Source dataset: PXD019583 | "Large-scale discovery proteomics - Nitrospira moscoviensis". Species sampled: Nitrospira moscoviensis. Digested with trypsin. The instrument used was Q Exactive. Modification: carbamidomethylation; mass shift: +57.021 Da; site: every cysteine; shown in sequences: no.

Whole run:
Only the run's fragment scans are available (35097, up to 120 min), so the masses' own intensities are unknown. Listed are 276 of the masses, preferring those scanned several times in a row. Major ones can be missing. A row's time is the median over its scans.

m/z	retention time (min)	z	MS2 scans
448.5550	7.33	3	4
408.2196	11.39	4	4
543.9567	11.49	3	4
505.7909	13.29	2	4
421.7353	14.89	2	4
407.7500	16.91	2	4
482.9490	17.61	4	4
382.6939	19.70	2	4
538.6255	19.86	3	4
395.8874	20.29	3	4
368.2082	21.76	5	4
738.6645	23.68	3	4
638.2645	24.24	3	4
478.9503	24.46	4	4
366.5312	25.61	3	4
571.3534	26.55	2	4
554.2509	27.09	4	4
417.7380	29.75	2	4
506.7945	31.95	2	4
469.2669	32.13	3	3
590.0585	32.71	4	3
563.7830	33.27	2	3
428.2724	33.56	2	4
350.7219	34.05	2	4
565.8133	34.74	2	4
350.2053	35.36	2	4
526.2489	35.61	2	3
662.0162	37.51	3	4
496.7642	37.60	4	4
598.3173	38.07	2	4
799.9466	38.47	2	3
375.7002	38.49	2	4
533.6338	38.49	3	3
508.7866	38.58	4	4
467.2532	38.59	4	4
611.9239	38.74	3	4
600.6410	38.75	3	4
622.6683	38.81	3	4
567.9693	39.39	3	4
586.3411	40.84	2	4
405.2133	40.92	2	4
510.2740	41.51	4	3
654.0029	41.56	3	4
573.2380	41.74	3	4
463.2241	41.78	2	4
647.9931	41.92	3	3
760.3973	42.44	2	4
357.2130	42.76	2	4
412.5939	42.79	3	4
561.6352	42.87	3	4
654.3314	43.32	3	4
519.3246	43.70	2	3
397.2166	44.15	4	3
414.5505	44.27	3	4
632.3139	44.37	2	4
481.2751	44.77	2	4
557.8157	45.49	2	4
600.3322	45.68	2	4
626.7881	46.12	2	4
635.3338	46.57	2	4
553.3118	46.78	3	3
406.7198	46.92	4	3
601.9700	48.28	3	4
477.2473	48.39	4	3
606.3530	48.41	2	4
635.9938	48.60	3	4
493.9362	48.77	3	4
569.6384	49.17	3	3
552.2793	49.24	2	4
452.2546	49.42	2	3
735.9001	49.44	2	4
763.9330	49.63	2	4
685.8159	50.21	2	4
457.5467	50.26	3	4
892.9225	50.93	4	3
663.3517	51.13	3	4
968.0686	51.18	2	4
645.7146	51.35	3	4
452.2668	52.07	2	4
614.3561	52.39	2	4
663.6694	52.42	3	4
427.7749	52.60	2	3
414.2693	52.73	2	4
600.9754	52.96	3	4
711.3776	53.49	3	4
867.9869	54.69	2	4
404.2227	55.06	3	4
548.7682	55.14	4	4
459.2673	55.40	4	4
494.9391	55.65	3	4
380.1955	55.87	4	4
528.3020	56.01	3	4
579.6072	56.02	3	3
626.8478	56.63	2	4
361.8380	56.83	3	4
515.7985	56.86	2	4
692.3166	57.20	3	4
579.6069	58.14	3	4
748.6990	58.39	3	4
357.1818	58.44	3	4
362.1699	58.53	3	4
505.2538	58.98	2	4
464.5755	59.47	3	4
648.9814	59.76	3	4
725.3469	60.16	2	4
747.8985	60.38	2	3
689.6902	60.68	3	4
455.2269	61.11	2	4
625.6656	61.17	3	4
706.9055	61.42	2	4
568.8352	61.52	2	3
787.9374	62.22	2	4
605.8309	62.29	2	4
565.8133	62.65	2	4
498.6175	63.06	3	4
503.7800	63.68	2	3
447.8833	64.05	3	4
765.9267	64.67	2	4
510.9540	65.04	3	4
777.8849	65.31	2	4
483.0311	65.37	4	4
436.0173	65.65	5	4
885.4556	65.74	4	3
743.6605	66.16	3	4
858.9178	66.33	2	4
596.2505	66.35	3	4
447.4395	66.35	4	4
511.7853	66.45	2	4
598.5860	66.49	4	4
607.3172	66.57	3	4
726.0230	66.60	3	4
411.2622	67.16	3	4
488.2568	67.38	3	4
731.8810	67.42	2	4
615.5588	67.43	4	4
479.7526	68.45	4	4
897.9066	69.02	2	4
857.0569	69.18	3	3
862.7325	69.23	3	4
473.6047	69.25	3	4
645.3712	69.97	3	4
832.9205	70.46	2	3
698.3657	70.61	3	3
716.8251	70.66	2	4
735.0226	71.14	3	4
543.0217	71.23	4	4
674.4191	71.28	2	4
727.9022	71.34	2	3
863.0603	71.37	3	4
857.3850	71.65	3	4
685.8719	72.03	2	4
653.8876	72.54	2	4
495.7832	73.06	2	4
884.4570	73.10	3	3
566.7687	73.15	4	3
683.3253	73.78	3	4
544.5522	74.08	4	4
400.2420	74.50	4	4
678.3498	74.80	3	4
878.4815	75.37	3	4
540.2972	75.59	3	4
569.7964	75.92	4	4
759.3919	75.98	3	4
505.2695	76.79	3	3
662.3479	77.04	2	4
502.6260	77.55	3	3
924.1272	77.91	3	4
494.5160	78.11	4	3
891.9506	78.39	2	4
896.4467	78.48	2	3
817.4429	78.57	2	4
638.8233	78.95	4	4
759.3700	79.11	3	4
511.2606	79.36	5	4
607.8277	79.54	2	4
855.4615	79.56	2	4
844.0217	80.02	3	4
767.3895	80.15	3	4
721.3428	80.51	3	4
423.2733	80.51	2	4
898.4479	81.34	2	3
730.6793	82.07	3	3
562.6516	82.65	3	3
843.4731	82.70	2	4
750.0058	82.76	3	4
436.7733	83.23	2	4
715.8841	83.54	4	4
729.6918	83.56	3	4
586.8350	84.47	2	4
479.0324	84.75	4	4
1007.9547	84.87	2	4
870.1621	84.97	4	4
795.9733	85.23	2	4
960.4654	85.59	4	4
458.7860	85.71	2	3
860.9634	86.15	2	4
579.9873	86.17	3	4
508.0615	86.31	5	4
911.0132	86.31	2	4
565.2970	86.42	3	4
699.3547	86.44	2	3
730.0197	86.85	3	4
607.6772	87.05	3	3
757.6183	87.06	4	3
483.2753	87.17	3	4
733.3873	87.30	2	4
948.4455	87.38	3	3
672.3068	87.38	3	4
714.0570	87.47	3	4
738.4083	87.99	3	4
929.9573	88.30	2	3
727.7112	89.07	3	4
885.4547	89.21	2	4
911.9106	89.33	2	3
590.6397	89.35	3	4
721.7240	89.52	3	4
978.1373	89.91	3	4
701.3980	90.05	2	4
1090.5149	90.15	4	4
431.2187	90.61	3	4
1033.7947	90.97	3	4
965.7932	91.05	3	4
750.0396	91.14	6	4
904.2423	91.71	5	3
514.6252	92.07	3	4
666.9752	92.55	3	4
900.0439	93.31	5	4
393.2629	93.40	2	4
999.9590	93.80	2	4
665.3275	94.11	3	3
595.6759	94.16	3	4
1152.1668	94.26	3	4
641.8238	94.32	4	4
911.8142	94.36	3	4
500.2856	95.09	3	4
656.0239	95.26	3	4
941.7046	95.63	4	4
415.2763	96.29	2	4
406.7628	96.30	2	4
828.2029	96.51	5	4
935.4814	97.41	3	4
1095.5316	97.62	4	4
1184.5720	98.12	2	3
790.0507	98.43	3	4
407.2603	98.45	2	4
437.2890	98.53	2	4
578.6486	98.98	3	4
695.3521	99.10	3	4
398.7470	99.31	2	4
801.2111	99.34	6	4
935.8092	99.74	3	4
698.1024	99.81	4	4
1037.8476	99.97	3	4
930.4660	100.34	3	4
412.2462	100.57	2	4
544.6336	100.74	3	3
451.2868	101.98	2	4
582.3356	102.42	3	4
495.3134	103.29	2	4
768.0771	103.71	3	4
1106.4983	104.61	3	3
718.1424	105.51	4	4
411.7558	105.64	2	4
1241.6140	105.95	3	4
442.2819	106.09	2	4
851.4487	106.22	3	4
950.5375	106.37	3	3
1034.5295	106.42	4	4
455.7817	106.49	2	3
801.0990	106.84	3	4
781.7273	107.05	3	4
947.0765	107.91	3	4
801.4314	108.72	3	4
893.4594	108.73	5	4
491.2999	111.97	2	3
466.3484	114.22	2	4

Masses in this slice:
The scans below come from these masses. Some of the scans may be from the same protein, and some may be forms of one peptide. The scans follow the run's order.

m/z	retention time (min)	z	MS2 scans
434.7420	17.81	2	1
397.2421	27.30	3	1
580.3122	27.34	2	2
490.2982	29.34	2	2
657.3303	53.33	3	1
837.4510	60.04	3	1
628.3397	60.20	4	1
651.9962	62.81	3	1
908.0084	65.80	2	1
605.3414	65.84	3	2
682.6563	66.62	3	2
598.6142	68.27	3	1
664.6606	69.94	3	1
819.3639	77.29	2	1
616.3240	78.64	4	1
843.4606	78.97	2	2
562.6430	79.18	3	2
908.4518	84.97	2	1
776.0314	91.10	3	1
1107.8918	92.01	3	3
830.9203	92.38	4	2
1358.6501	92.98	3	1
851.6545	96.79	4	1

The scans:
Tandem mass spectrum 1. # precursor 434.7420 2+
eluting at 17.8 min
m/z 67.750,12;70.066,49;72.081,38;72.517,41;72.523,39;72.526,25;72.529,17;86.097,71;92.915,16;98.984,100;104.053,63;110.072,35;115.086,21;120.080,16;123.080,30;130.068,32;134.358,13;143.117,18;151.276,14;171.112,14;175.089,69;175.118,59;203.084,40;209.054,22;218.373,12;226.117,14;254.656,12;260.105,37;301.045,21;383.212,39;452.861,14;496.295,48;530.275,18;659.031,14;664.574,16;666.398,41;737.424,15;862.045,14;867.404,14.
Possible sequences:
1. MAGILAHR: 99%
From: DNA 3'-5' helicase (NITMOv2_2264, A0A0K2GCJ6)
Explained peaks: 86.097: imm. L/I; 104.053: imm. M; 110.072: imm. H; 143.117: int. GI-28; 171.112: int. GI; 175.089: a2; 175.118: y1; 203.084: b2; 260.105: b3; 383.212: y3; 496.295: y4; 666.398: y6

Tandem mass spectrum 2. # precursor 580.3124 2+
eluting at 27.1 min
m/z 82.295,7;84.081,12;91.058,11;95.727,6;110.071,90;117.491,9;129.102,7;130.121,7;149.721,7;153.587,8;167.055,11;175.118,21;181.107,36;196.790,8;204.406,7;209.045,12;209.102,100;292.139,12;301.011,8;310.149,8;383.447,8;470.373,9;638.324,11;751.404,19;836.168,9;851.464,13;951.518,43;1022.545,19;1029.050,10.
Possible sequences:
1. HATVIAFGSTR: 99%
From: Citramalate synthase (NITMOv2_4464, A0A0K2GIQ1)
Explained peaks: 110.071: imm. H; 175.118: y1; 181.107: a2; 209.102: b2; 292.139: b3-18; 310.149: b3; 638.324: y6; 751.404: y7; 951.518: y9; 1022.545: y10

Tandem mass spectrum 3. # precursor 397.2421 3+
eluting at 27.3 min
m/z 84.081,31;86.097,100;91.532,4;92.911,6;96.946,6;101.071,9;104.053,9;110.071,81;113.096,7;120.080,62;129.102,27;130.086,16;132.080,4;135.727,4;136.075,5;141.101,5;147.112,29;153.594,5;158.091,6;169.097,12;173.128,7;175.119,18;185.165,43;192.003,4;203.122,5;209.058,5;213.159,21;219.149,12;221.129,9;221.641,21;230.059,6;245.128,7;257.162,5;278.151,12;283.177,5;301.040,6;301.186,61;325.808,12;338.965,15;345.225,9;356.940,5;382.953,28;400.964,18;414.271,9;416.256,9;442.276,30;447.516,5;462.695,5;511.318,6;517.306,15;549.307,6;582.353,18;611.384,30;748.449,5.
Possible sequences:
1. RLLLDHPAVR: 99%
From: DNA 3'-5' helicase (NITMOv2_2264, A0A0K2GCJ6)
Explained peaks: 86.097: imm. L/I; 110.071: imm. H; 158.091: y1-17; 175.119: y1; 221.641: y4^2; 257.162: y2-17; 345.225: y3; 442.276: y4; 517.306: y9^2; 611.384: b5; 748.449: b6

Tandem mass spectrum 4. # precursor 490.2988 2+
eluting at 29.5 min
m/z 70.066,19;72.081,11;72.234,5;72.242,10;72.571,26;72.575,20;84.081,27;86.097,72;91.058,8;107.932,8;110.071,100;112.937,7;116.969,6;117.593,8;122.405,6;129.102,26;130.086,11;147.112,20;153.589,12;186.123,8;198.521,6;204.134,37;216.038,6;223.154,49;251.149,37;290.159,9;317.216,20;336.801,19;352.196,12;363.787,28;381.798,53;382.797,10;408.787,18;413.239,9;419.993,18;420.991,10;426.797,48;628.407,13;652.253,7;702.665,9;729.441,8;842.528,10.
Possible sequences:
1. HLTPTLLGK: 99%
From: DNA 3'-5' helicase (NITMOv2_2264, A0A0K2GCJ6)
Explained peaks: 70.066: imm. P; 84.081: imm. K-17; 86.097: imm. L/I; 110.071: imm. H; 129.102: y1-18; 130.086: y1-17; 147.112: y1; 186.123: y2-18; 204.134: y2; 223.154: a2; 251.149: b2; 317.216: y3; 352.196: b3; 413.239: int. LTPT; 628.407: y6; 729.441: y7; 842.528: y8

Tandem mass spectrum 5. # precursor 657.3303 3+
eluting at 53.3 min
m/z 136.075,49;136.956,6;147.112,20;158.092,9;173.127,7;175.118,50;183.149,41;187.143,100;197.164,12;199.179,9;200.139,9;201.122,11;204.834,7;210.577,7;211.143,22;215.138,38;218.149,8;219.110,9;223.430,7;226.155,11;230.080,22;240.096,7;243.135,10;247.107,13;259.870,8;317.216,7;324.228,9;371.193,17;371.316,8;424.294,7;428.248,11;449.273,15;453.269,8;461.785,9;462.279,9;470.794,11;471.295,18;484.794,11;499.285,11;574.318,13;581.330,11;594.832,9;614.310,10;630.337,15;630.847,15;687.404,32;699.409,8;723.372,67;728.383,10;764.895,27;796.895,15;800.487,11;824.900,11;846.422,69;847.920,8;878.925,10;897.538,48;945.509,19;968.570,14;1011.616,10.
Possible sequences:
1. TLYM(ox)GEASRPFLVQADR: 90%
From: Putative Small-conductance mechanosensitive ion channel (NITMOv2_3885, A0A0K2GI23)
Explained peaks: 136.075: imm. Y; 158.092: y1-17; 175.118: y1; 187.143: a2; 215.138: b2; 594.832: y10^2; 630.337: y11^2; 723.372: y13^2; 764.895: y14-64^2; 796.895: y14^2; 945.509: y8

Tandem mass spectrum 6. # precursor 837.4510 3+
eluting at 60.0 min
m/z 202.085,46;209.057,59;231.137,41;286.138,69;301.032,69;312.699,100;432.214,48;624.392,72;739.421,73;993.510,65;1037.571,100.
Possible sequences:
1. VGEVVEHTAAVGAGPVNALDHALRK: 60%
From: Citramalate synthase (NITMOv2_4464, A0A0K2GIQ1), if the peptide is right
Explained peaks: 286.138: b3; 312.699: y5^2; 624.392: y5; 739.421: y6; 993.510: b10; 1037.571: y9

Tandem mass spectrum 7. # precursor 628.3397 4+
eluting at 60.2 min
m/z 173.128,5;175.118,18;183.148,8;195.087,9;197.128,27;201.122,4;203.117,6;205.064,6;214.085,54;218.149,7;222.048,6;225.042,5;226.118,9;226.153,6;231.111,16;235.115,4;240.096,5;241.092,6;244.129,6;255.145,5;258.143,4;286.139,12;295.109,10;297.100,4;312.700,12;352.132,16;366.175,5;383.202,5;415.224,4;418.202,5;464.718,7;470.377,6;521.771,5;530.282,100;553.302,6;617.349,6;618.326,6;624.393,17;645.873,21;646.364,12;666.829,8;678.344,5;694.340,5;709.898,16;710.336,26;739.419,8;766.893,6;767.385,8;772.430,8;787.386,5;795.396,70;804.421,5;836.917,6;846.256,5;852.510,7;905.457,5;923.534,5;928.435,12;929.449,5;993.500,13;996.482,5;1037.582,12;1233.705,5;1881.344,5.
Possible sequences:
1. VGEVVEHTAAVGAGPVNALDHALRK: 90%
From: Citramalate synthase (NITMOv2_4464, A0A0K2GIQ1)
Explained peaks: 258.143: a3; 286.139: b3; 312.700: y5^2; 617.349: y11^2; 624.393: y5; 645.873: y12^2; 709.898: y14^2; 739.419: y6; 804.421: y24^3; 852.510: y7; 923.534: y8; 993.500: b10; 1037.582: y9; 1233.705: y11

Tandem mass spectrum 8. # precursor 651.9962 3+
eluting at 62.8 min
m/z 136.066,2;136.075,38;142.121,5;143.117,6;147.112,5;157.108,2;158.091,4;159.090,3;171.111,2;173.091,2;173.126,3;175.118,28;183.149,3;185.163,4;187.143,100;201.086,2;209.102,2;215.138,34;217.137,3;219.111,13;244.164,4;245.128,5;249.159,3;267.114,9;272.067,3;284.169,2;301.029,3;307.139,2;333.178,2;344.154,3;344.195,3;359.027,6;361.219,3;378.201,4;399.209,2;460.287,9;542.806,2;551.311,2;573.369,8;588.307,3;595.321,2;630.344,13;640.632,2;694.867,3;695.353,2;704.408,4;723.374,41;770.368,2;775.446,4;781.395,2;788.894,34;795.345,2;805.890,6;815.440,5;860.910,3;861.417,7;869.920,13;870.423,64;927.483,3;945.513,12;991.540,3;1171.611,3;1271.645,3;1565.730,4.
Relative to scan 5, the neutral mass is about 16.00 Da lighter. The peaks in common include scan 5's b2, y1, y8, y11^2 and y13^2. Moved by the same mass, divided by the ion's charge: scan 5's y14^2 to 788.894.
Possible sequences:
1. TLYMGEASRPFLVQADR: 99%
From: Putative Small-conductance mechanosensitive ion channel (NITMOv2_3885, A0A0K2GI23)
Explained peaks: 136.075: imm. Y; 157.108: y1-18; 158.091: y1-17; 173.091: int. EA-28; 175.118: y1; 187.143: a2; 201.086: int. EA; 215.138: b2; 245.128: int. PF; 344.154: y3-17; 378.201: b3; 551.311: y9^2; 588.307: y5; 630.344: y11^2; 694.867: y12^2; 723.374: y13^2; 788.894: y14^2; 861.417: y15-18^2; 870.423: y15^2; 945.513: y8; 1171.611: y10-17

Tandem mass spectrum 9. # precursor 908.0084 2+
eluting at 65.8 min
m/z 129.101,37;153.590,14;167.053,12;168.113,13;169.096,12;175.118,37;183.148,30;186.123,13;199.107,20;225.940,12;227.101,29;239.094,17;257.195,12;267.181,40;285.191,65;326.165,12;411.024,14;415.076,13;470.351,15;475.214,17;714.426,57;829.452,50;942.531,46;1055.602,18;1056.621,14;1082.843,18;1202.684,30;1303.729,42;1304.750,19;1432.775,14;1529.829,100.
Possible sequences:
1. KGVPETFIIDQQGIIR as its M+1 isotope: 99%
From: Thiol-disulfide oxidoreductase ResA (resA, A0A0K2G859)
Explained peaks: 168.113: b2-18; 169.096: b2-17; 175.118: y1; 186.123: b2; 199.107: int. PE-28; 227.101: int. PE; 257.195: a3; 267.181: b3-18; 285.191: b3; 475.214: int. PETF; 714.426: y6; 829.452: y7; 942.531: y8; 1202.684: y10; 1303.729: y11; 1432.775: y12; 1529.829: y13

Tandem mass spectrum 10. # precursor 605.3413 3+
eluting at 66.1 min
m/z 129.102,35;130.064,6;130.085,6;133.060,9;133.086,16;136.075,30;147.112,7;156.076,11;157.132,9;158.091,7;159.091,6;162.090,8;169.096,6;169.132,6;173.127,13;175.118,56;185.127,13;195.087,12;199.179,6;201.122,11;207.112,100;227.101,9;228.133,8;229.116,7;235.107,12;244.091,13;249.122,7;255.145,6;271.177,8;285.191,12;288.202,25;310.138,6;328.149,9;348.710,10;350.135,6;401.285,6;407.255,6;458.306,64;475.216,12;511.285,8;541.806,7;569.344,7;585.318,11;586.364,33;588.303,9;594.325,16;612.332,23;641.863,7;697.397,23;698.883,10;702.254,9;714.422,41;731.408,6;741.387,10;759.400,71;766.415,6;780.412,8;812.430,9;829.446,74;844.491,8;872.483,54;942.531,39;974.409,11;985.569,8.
Possible sequences:
1. KGVPETFIIDQQGIIR: 99%
From: Thiol-disulfide oxidoreductase ResA (resA, A0A0K2G859)
Explained peaks: 158.091: y1-17; 169.096: b2-17; 175.118: y1; 201.122: int. ID-28; 227.101: int. PE; 229.116: int. ID; 244.091: int. DQ; 249.122: int. TF; 271.177: y2-17; 285.191: b3; 288.202: y2; 310.138: int. PET-18; 328.149: int. PET; 401.285: y3; 458.306: y4; 475.216: int. PETF; 511.285: b5; 569.344: y5-17; 586.364: y5; 588.303: int. PETFI; 594.325: b6-18; 612.332: b6; 697.397: y6-17; 714.422: y6; 731.408: a7; 741.387: b7-18; 759.400: b7; 829.446: y7; 844.491: a8; 872.483: b8; 942.531: y8; 985.569: b9

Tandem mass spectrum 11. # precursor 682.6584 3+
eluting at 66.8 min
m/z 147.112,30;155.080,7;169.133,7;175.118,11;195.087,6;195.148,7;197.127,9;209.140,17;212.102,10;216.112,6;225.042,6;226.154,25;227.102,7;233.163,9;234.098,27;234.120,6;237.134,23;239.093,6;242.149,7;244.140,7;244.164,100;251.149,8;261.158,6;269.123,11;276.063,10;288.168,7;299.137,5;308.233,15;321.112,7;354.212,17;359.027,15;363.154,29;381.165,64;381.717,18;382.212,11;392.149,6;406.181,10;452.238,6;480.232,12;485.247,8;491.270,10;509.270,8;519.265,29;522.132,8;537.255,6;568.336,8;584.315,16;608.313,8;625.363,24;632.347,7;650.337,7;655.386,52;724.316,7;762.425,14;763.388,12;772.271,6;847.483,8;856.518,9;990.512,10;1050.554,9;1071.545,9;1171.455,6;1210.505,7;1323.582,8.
Possible sequences:
1. GWHVGICDMDIHGPNIPK: 99%
From: Iron-sulfur cluster carrier protein (nubp, A0A0K2GGU8)
Explained peaks: 147.112: y1; 216.112: a2; 226.154: y2-18; 244.164: y2; 269.123: int. GPN; 363.154: b3-18; 381.165: b3; 381.717: y7^2; 406.181: int. HGPN; 452.238: a4; 480.232: b4; 522.132: int. CDMD; 537.255: b5; 568.336: y5; 625.363: y6; 650.337: b6; 762.425: y7; 1171.455: b10

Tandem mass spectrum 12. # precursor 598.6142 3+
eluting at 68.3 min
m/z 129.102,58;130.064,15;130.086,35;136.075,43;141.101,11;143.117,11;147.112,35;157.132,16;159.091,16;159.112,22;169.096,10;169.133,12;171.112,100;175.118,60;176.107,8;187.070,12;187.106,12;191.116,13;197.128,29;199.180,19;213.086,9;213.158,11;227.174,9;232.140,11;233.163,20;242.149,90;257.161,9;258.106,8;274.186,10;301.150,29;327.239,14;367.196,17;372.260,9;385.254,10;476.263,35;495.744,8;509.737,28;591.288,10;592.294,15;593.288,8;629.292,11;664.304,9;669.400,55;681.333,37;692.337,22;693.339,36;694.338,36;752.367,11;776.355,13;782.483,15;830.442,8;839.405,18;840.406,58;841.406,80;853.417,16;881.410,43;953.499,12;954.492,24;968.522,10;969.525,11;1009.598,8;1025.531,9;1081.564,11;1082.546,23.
Possible sequences:
1. RVFYDAEHFFDGYK: 99%
From: Citramalate synthase (NITMOv2_4464, A0A0K2GIQ1)
Explained peaks: 129.102: y1-18; 130.086: y1-17; 136.075: imm. Y; 147.112: y1; 367.196: y3; 509.737: b8^2; 629.292: y5; 664.304: b5-17; 681.333: b5; 752.367: b6; 776.355: y6; 853.417: a7; 881.410: b7
Likely interfering peptide: LGALFTDAMVR, 2+, precursor 597.32. Ions: 171.112: b2; 175.118: y1; 242.149: b3; 274.186: y2; 476.263: y4; 591.288: y5; 692.337: y6; 839.405: y7

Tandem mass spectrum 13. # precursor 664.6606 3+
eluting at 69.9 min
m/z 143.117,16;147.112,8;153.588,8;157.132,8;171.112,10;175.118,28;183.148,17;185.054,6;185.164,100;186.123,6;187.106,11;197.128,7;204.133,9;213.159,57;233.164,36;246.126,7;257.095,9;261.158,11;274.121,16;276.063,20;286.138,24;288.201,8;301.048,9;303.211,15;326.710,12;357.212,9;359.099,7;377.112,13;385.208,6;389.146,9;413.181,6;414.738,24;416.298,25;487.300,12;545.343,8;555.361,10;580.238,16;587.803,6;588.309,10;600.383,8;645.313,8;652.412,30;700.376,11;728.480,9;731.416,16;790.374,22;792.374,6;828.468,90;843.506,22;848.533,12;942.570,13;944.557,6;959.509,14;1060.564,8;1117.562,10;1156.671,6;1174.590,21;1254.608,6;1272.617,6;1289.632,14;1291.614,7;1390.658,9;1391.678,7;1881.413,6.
Possible sequences:
1. VILCDTN(deam)GGTMPWEIRK as its M+1 isotope: 90%
From: Citramalate synthase (NITMOv2_4464, A0A0K2GIQ1)
Explained peaks: 147.112: y1; 185.164: a2; 213.159: b2; 246.126: int. LC-28; 274.121: int. LC; 276.063: int. CD; 303.211: y2; 357.212: y5-18^2; 359.099: int. CDT-18; 377.112: int. CDT; 389.146: int. LCD; 413.181: int. PWE; 414.738: y6^2; 416.298: y3; 545.343: y4; 587.803: y10^2; 588.309: y10^2 13C; 645.313: y11^2; 731.416: y5; 828.468: y6; 959.509: y7; 1060.564: y8; 1117.562: y9; 1174.590: y10; 1272.617: y11-17; 1289.632: y11; 1390.658: y12

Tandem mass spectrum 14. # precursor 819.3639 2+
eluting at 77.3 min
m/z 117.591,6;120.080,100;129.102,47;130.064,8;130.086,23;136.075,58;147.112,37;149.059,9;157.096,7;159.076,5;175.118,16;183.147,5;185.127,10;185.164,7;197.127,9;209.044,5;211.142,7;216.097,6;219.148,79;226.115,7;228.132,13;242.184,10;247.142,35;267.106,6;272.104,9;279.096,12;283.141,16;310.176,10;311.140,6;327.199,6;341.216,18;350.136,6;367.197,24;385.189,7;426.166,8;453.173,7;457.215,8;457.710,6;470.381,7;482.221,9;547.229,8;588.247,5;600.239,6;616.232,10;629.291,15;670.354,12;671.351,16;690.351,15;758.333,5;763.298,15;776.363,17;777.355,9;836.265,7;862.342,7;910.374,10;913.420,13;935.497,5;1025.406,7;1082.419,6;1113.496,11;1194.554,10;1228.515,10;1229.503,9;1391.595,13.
Against scan 12, this peptide measures about 156.11 Da lighter. Recurring here: that scan's y1, y3, y5 and y6.
Possible sequences:
1. VFYDAEHFFDGYK: 99%
From: Citramalate synthase (NITMOv2_4464, A0A0K2GIQ1)
Explained peaks: 120.080: imm. F; 129.102: y1-18; 130.086: y1-17; 136.075: imm. Y; 147.112: y1; 219.148: a2; 247.142: b2; 267.106: int. EH; 279.096: int. YD; 283.141: int. FY-28; 310.176: y2; 311.140: int. FY; 350.136: int. YDA; 367.197: y3; 426.166: int. FYD; 453.173: int. DAEH; 457.215: y7^2; 482.221: y4; 547.229: int. HFFD; 629.291: y5; 776.363: y6; 913.420: y7; 1113.496: y9; 1228.515: y10; 1391.595: y11

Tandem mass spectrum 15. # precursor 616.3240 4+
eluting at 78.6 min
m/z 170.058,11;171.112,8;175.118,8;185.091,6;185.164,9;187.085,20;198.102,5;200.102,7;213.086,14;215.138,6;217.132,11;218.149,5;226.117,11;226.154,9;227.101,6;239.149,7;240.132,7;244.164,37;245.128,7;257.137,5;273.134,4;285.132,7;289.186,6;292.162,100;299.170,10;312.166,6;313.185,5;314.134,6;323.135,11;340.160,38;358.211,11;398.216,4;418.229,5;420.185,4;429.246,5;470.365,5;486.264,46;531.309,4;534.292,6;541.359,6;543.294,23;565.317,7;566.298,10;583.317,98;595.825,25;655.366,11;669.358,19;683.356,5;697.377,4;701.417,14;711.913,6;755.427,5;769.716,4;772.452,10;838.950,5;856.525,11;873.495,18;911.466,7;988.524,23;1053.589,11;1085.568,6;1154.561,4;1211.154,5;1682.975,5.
Possible sequences:
1. VAQKLDELGVHFIEGGWPGANPK: 99%
From: Citramalate synthase (NITMOv2_4464, A0A0K2GIQ1)
Explained peaks: 171.112: b2; 200.102: int. AQ; 226.117: int. PGA; 226.154: y2-18; 244.164: y2; 257.137: int. HF-28; 285.132: int. HF; 292.162: y6^2; 299.170: b3; 340.160: int. PGAN; 358.211: y3; 398.216: int. HFI; 429.246: y4; 486.264: y5; 583.317: y6; 595.825: b11^2; 669.358: b12^2; 1053.589: b10

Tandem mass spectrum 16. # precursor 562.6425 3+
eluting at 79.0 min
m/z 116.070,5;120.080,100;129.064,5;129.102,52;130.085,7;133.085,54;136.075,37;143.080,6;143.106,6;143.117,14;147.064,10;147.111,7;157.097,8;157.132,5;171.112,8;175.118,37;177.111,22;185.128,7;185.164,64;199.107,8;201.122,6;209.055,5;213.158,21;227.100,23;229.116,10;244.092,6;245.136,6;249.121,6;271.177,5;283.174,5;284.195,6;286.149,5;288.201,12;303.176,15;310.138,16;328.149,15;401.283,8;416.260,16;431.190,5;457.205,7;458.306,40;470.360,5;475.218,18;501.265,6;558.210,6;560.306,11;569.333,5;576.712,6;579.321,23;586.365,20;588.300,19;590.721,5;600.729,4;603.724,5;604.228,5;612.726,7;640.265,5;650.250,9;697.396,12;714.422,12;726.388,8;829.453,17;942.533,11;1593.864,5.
Compared with scan 10, this peptide measures about 128.10 Da lighter. Recurring here: scan 10's y1, y2, y3, y4, y5, y6, y7 and y8. Moved by the same mass: that scan's b3 to 157.097 (b2 here).
Possible sequences:
1. GVPETFIIDQQGIIR: 99%
From: Thiol-disulfide oxidoreductase ResA (resA, A0A0K2G859)
Explained peaks: 120.080: imm. F; 129.102: a2; 157.097: b2; 175.118: y1; 271.177: y2-17; 284.195: int. GII; 288.201: y2; 310.138: int. PET-18; 328.149: int. PET; 401.283: y3; 458.306: y4; 475.218: int. PETF; 569.333: y5-17; 586.365: y5; 588.300: int. PETFI; 697.396: y6-17; 714.422: y6; 829.453: y7; 942.533: y8

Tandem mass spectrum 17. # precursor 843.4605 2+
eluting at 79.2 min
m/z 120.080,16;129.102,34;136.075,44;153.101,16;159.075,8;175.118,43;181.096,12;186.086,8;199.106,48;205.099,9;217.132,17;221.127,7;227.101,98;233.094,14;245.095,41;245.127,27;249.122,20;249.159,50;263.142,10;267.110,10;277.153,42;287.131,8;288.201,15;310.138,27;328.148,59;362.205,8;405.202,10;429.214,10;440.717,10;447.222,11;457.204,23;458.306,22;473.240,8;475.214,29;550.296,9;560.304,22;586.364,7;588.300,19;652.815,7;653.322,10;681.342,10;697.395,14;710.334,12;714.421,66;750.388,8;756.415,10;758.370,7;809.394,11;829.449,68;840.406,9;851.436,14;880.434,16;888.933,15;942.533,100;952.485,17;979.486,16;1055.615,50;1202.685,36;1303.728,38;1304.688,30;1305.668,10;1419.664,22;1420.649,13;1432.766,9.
Same neutral mass as scan 16, in a different charge state and at about the same time. Shared peaks include that scan's y1, y2, y4, y5, y6, y7 and y8.
Possible sequences:
1. GVPETFIIDQQGIIR: 99%
From: Thiol-disulfide oxidoreductase ResA (resA, A0A0K2G859)
Explained peaks: 120.080: imm. F; 129.102: a2; 175.118: y1; 288.201: y2; 310.138: int. PET-18; 328.148: int. PET; 362.205: int. TFI; 458.306: y4; 475.214: int. PETF; 586.364: y5; 588.300: int. PETFI; 697.395: y6-17; 714.421: y6; 756.415: y13-18^2; 829.449: y7; 942.533: y8; 1055.615: y9; 1202.685: y10; 1303.728: y11; 1432.766: y12

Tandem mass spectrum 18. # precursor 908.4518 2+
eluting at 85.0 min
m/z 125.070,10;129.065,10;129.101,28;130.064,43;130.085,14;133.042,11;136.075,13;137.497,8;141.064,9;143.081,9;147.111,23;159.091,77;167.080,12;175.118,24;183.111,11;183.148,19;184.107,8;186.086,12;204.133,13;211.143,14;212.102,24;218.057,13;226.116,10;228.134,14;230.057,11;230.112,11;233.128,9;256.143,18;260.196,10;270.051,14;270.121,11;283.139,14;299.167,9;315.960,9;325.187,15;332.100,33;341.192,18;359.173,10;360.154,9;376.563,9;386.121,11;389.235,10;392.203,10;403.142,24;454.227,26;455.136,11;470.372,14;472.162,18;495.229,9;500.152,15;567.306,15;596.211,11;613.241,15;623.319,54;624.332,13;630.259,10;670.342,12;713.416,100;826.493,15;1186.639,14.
Possible sequences:
1. CGNANLCSIIPNLELK: 99%
From: Citramalate synthase (NITMOv2_4464, A0A0K2GIQ1)
Explained peaks: 129.101: y1-18; 130.085: y1-17; 133.042: a1; 147.111: y1; 218.057: b2; 260.196: y2; 299.167: int. ANL; 332.100: b3; 389.235: y3; 403.142: b4; 454.227: int. PNLE; 500.152: b5-17; 567.306: int. PNLEL; 613.241: b6-17; 630.259: b6; 713.416: y6; 826.493: y7; 1186.639: y10

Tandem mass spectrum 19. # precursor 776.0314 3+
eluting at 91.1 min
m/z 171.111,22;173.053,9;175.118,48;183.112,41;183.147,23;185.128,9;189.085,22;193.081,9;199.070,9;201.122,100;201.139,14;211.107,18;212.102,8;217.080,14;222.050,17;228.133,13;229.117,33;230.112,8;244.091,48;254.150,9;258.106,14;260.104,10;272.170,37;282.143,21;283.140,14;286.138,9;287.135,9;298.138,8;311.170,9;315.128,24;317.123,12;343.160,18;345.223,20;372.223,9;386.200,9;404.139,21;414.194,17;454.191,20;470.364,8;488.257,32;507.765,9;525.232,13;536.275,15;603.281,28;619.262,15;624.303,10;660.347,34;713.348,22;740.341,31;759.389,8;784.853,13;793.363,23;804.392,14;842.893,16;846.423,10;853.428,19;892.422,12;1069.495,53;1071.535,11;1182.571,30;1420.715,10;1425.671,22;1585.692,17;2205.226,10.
Possible sequences:
1. EVAGDAVVCGWLSELHDQANR: 99%
From: DNA 3'-5' helicase (NITMOv2_2264, A0A0K2GCJ6)
Explained peaks: 171.111: int. VA; 175.118: y1; 189.085: int. SE-28; 199.070: int. SE-18; 201.122: a2; 211.107: b2-18; 217.080: int. SE; 228.133: int. VAG; 229.117: b2; 244.091: int. DQ; 260.104: int. VC; 282.143: b3-18; 286.138: int. DAV; 315.128: int. DQA; 343.160: int. VAGD; 404.139: int. CGW; 454.191: b5-18; 488.257: y4; 525.232: b6-18; 603.281: y5; 624.303: b7-18; 713.348: y12^2; 740.341: y6; 784.853: y13-17^2; 793.363: y13^2; 842.893: y14^2; 853.428: y7; 892.422: y15^2; 1069.495: y9; 1182.571: y10; 1425.671: y12; 1585.692: y13

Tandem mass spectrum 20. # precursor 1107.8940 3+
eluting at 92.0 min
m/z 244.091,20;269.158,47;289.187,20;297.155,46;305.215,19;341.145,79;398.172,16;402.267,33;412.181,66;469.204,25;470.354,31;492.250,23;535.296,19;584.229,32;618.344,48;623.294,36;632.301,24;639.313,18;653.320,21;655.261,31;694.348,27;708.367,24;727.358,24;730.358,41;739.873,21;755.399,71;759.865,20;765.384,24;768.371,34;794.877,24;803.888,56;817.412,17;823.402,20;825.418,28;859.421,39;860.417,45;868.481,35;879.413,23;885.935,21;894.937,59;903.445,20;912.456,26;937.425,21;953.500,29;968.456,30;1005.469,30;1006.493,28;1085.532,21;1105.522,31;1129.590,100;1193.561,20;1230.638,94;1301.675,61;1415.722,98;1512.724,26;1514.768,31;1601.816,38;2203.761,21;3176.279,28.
Possible sequences:
1. APGADGADVTIHGTITELSVNATGGFLHTDLAAK as its M+1 isotope: 99%
From: Lipoprotein (NITMOv2_4015, A0A0K2GHT1)
Explained peaks: 244.091: int. GAD; 269.158: a4; 289.187: y3; 297.155: b4; 341.145: int. PGAD; 402.267: y4; 412.181: b5; 469.204: b6; 618.344: y6; 623.294: b14-18^2; 632.301: b14^2; 655.261: b8; 708.367: y14^2; 730.358: b16-18^2; 755.399: y7; 794.877: b17-18^2; 803.888: b17^2; 860.417: b18^2; 868.481: y8; 894.937: b19-18^2; 968.456: b11; 1105.522: b12; 1129.590: y11; 1230.638: y12; 1301.675: y13; 1415.722: y14; 1514.768: y15; 1601.816: y16

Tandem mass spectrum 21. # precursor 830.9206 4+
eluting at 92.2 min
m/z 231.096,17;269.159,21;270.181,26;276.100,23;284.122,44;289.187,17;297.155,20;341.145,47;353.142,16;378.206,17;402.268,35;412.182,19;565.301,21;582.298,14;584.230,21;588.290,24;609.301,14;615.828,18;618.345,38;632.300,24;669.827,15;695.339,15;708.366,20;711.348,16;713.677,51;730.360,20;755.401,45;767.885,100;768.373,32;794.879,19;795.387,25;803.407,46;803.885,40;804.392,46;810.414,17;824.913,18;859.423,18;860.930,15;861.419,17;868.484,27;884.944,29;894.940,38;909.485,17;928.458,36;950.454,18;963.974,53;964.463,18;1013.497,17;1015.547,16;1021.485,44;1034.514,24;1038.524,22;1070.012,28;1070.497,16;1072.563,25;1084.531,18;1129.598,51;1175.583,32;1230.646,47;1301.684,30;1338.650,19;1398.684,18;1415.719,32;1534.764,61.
Possible sequences:
1. APGADGADVTIHGTITELSVNATGGFLHTDLAAK: 90%
From: Lipoprotein (NITMOv2_4015, A0A0K2GHT1)
Explained peaks: 269.159: a4; 289.187: y3; 297.155: b4; 341.145: int. PGAD; 378.206: y7^2; 402.268: y4; 412.182: b5; 565.301: y11^2; 615.828: y12^2; 618.345: y6; 632.300: b14^2; 708.366: y14^2; 730.360: b16-18^2; 755.401: y7; 794.879: b17-18^2; 795.387: b17-18^2 13C; 803.885: b17^2; 804.392: b17^2 13C; 868.484: y8; 894.940: b19-18^2; 950.454: b11-18; 1015.547: y9; 1072.563: y10; 1129.598: y11; 1230.646: y12; 1301.684: y13; 1398.684: y14-17; 1415.719: y14

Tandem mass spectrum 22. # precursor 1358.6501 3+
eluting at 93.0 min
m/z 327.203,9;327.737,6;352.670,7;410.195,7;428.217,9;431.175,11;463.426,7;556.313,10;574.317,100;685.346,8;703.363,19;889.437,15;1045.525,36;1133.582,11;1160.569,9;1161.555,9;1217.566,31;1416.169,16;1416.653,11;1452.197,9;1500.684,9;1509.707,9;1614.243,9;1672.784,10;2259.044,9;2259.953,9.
Possible sequences: no peptide assigned

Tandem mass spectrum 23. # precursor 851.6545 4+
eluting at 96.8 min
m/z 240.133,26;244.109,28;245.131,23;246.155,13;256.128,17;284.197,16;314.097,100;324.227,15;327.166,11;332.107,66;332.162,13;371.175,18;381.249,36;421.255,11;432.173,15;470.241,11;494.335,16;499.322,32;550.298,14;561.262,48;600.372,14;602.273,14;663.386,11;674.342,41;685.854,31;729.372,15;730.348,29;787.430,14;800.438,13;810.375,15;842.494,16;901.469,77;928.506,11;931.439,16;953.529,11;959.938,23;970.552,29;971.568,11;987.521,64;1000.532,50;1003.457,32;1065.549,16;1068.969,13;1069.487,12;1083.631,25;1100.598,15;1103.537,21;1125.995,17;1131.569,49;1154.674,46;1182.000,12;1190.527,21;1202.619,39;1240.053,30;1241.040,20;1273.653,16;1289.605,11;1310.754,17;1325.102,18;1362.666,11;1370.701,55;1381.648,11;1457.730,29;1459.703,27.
Possible sequences:
1. DSEVPIIGIVENMSGLECPHCHQHIEVFR as its M+1 isotope: 99%
From: Iron-sulfur cluster carrier protein (nubp, A0A0K2GGU8)
Explained peaks: 284.197: int. IIG; 314.097: b3-18; 324.227: int. PII; 332.107: b3; 381.249: int. PIIG; 421.255: y3; 494.335: int. PIIGI; 550.298: y4; 663.386: y5; 730.348: y11^2; 800.438: y6; 810.375: y12^2; 928.506: y7; 931.439: y14^2; 959.938: y15^2; 1003.457: y16^2; 1065.549: y8; 1068.969: y17^2; 1125.995: y18^2; 1182.000: y19-17^2; 1190.527: y19^2; 1240.053: y20^2; 1325.102: y22^2; 1362.666: y10; 1381.648: y23^2; 1459.703: y11

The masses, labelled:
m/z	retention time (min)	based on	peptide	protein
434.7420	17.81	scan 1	MAGILAHR	DNA 3'-5' helicase (A0A0K2GCJ6)
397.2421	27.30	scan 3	RLLLDHPAVR	DNA 3'-5' helicase (A0A0K2GCJ6)
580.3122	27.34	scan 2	HATVIAFGSTR	Citramalate synthase (A0A0K2GIQ1)
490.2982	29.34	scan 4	HLTPTLLGK	DNA 3'-5' helicase (A0A0K2GCJ6)
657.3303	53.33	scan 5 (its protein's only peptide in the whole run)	TLYM(ox)GEASRPFLVQADR	Putative Small-conductance mechanosensitive ion channel (A0A0K2GI23) (rests on one peptide)
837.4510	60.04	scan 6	VGEVVEHTAAVGAGPVNALDHALRK (uncertain)	Citramalate synthase (A0A0K2GIQ1), if the peptide is right
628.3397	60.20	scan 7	VGEVVEHTAAVGAGPVNALDHALRK	Citramalate synthase (A0A0K2GIQ1)
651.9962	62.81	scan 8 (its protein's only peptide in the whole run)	TLYMGEASRPFLVQADR	Putative Small-conductance mechanosensitive ion channel (A0A0K2GI23) (rests on one peptide)
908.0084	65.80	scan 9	KGVPETFIIDQQGIIR as its M+1 isotope	resA
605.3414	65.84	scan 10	KGVPETFIIDQQGIIR	resA
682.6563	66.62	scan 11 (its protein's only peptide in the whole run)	GWHVGICDMDIHGPNIPK	nubp (rests on one peptide)
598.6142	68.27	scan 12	RVFYDAEHFFDGYK	Citramalate synthase (A0A0K2GIQ1)
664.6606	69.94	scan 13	VILCDTN(deam)GGTMPWEIRK as its M+1 isotope	Citramalate synthase (A0A0K2GIQ1)
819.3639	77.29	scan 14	VFYDAEHFFDGYK	Citramalate synthase (A0A0K2GIQ1)
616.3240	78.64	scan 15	VAQKLDELGVHFIEGGWPGANPK	Citramalate synthase (A0A0K2GIQ1)
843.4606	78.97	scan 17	GVPETFIIDQQGIIR	resA
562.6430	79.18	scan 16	GVPETFIIDQQGIIR	resA
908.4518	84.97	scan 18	CGNANLCSIIPNLELK	Citramalate synthase (A0A0K2GIQ1)
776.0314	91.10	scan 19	EVAGDAVVCGWLSELHDQANR	DNA 3'-5' helicase (A0A0K2GCJ6)
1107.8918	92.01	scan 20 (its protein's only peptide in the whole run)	APGADGADVTIHGTITELSVNATGGFLHTDLAAK as its M+1 isotope	Lipoprotein (A0A0K2GHT1) (rests on one peptide)
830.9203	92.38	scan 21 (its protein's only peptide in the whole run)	APGADGADVTIHGTITELSVNATGGFLHTDLAAK	Lipoprotein (A0A0K2GHT1) (rests on one peptide)
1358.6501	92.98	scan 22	unknown	-
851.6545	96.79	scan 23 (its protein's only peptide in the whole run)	DSEVPIIGIVENMSGLECPHCHQHIEVFR as its M+1 isotope	nubp (rests on one peptide)

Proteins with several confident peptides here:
- Scans 1, 3, 4 and 19: 4 peptides of DNA 3'-5' helicase (NITMOv2_2264, A0A0K2GCJ6). These scans cover residues 221-241, 359-368, 930-938 and 963-970 of its 1123 residues.
- Scans 2, 7, 12, 13, 14, 15 and 18: 7 peptides of Citramalate synthase (NITMOv2_4464, A0A0K2GIQ1). These scans cover residues 30-52, 67-77, 139-152, 173-189, 239-254 and 422-446 of its 520 residues. Scan 6 may belong here too.
- Scans 9, 10, 16 and 17: 2 peptides of Thiol-disulfide oxidoreductase ResA (resA, A0A0K2G859). These scans cover residues 153-168 of its 211 residues.
- Scans 11 and 23: 2 peptides of Iron-sulfur cluster carrier protein (nubp, A0A0K2GGU8). These scans cover residues 83-100 and 215-243 of its 319 residues.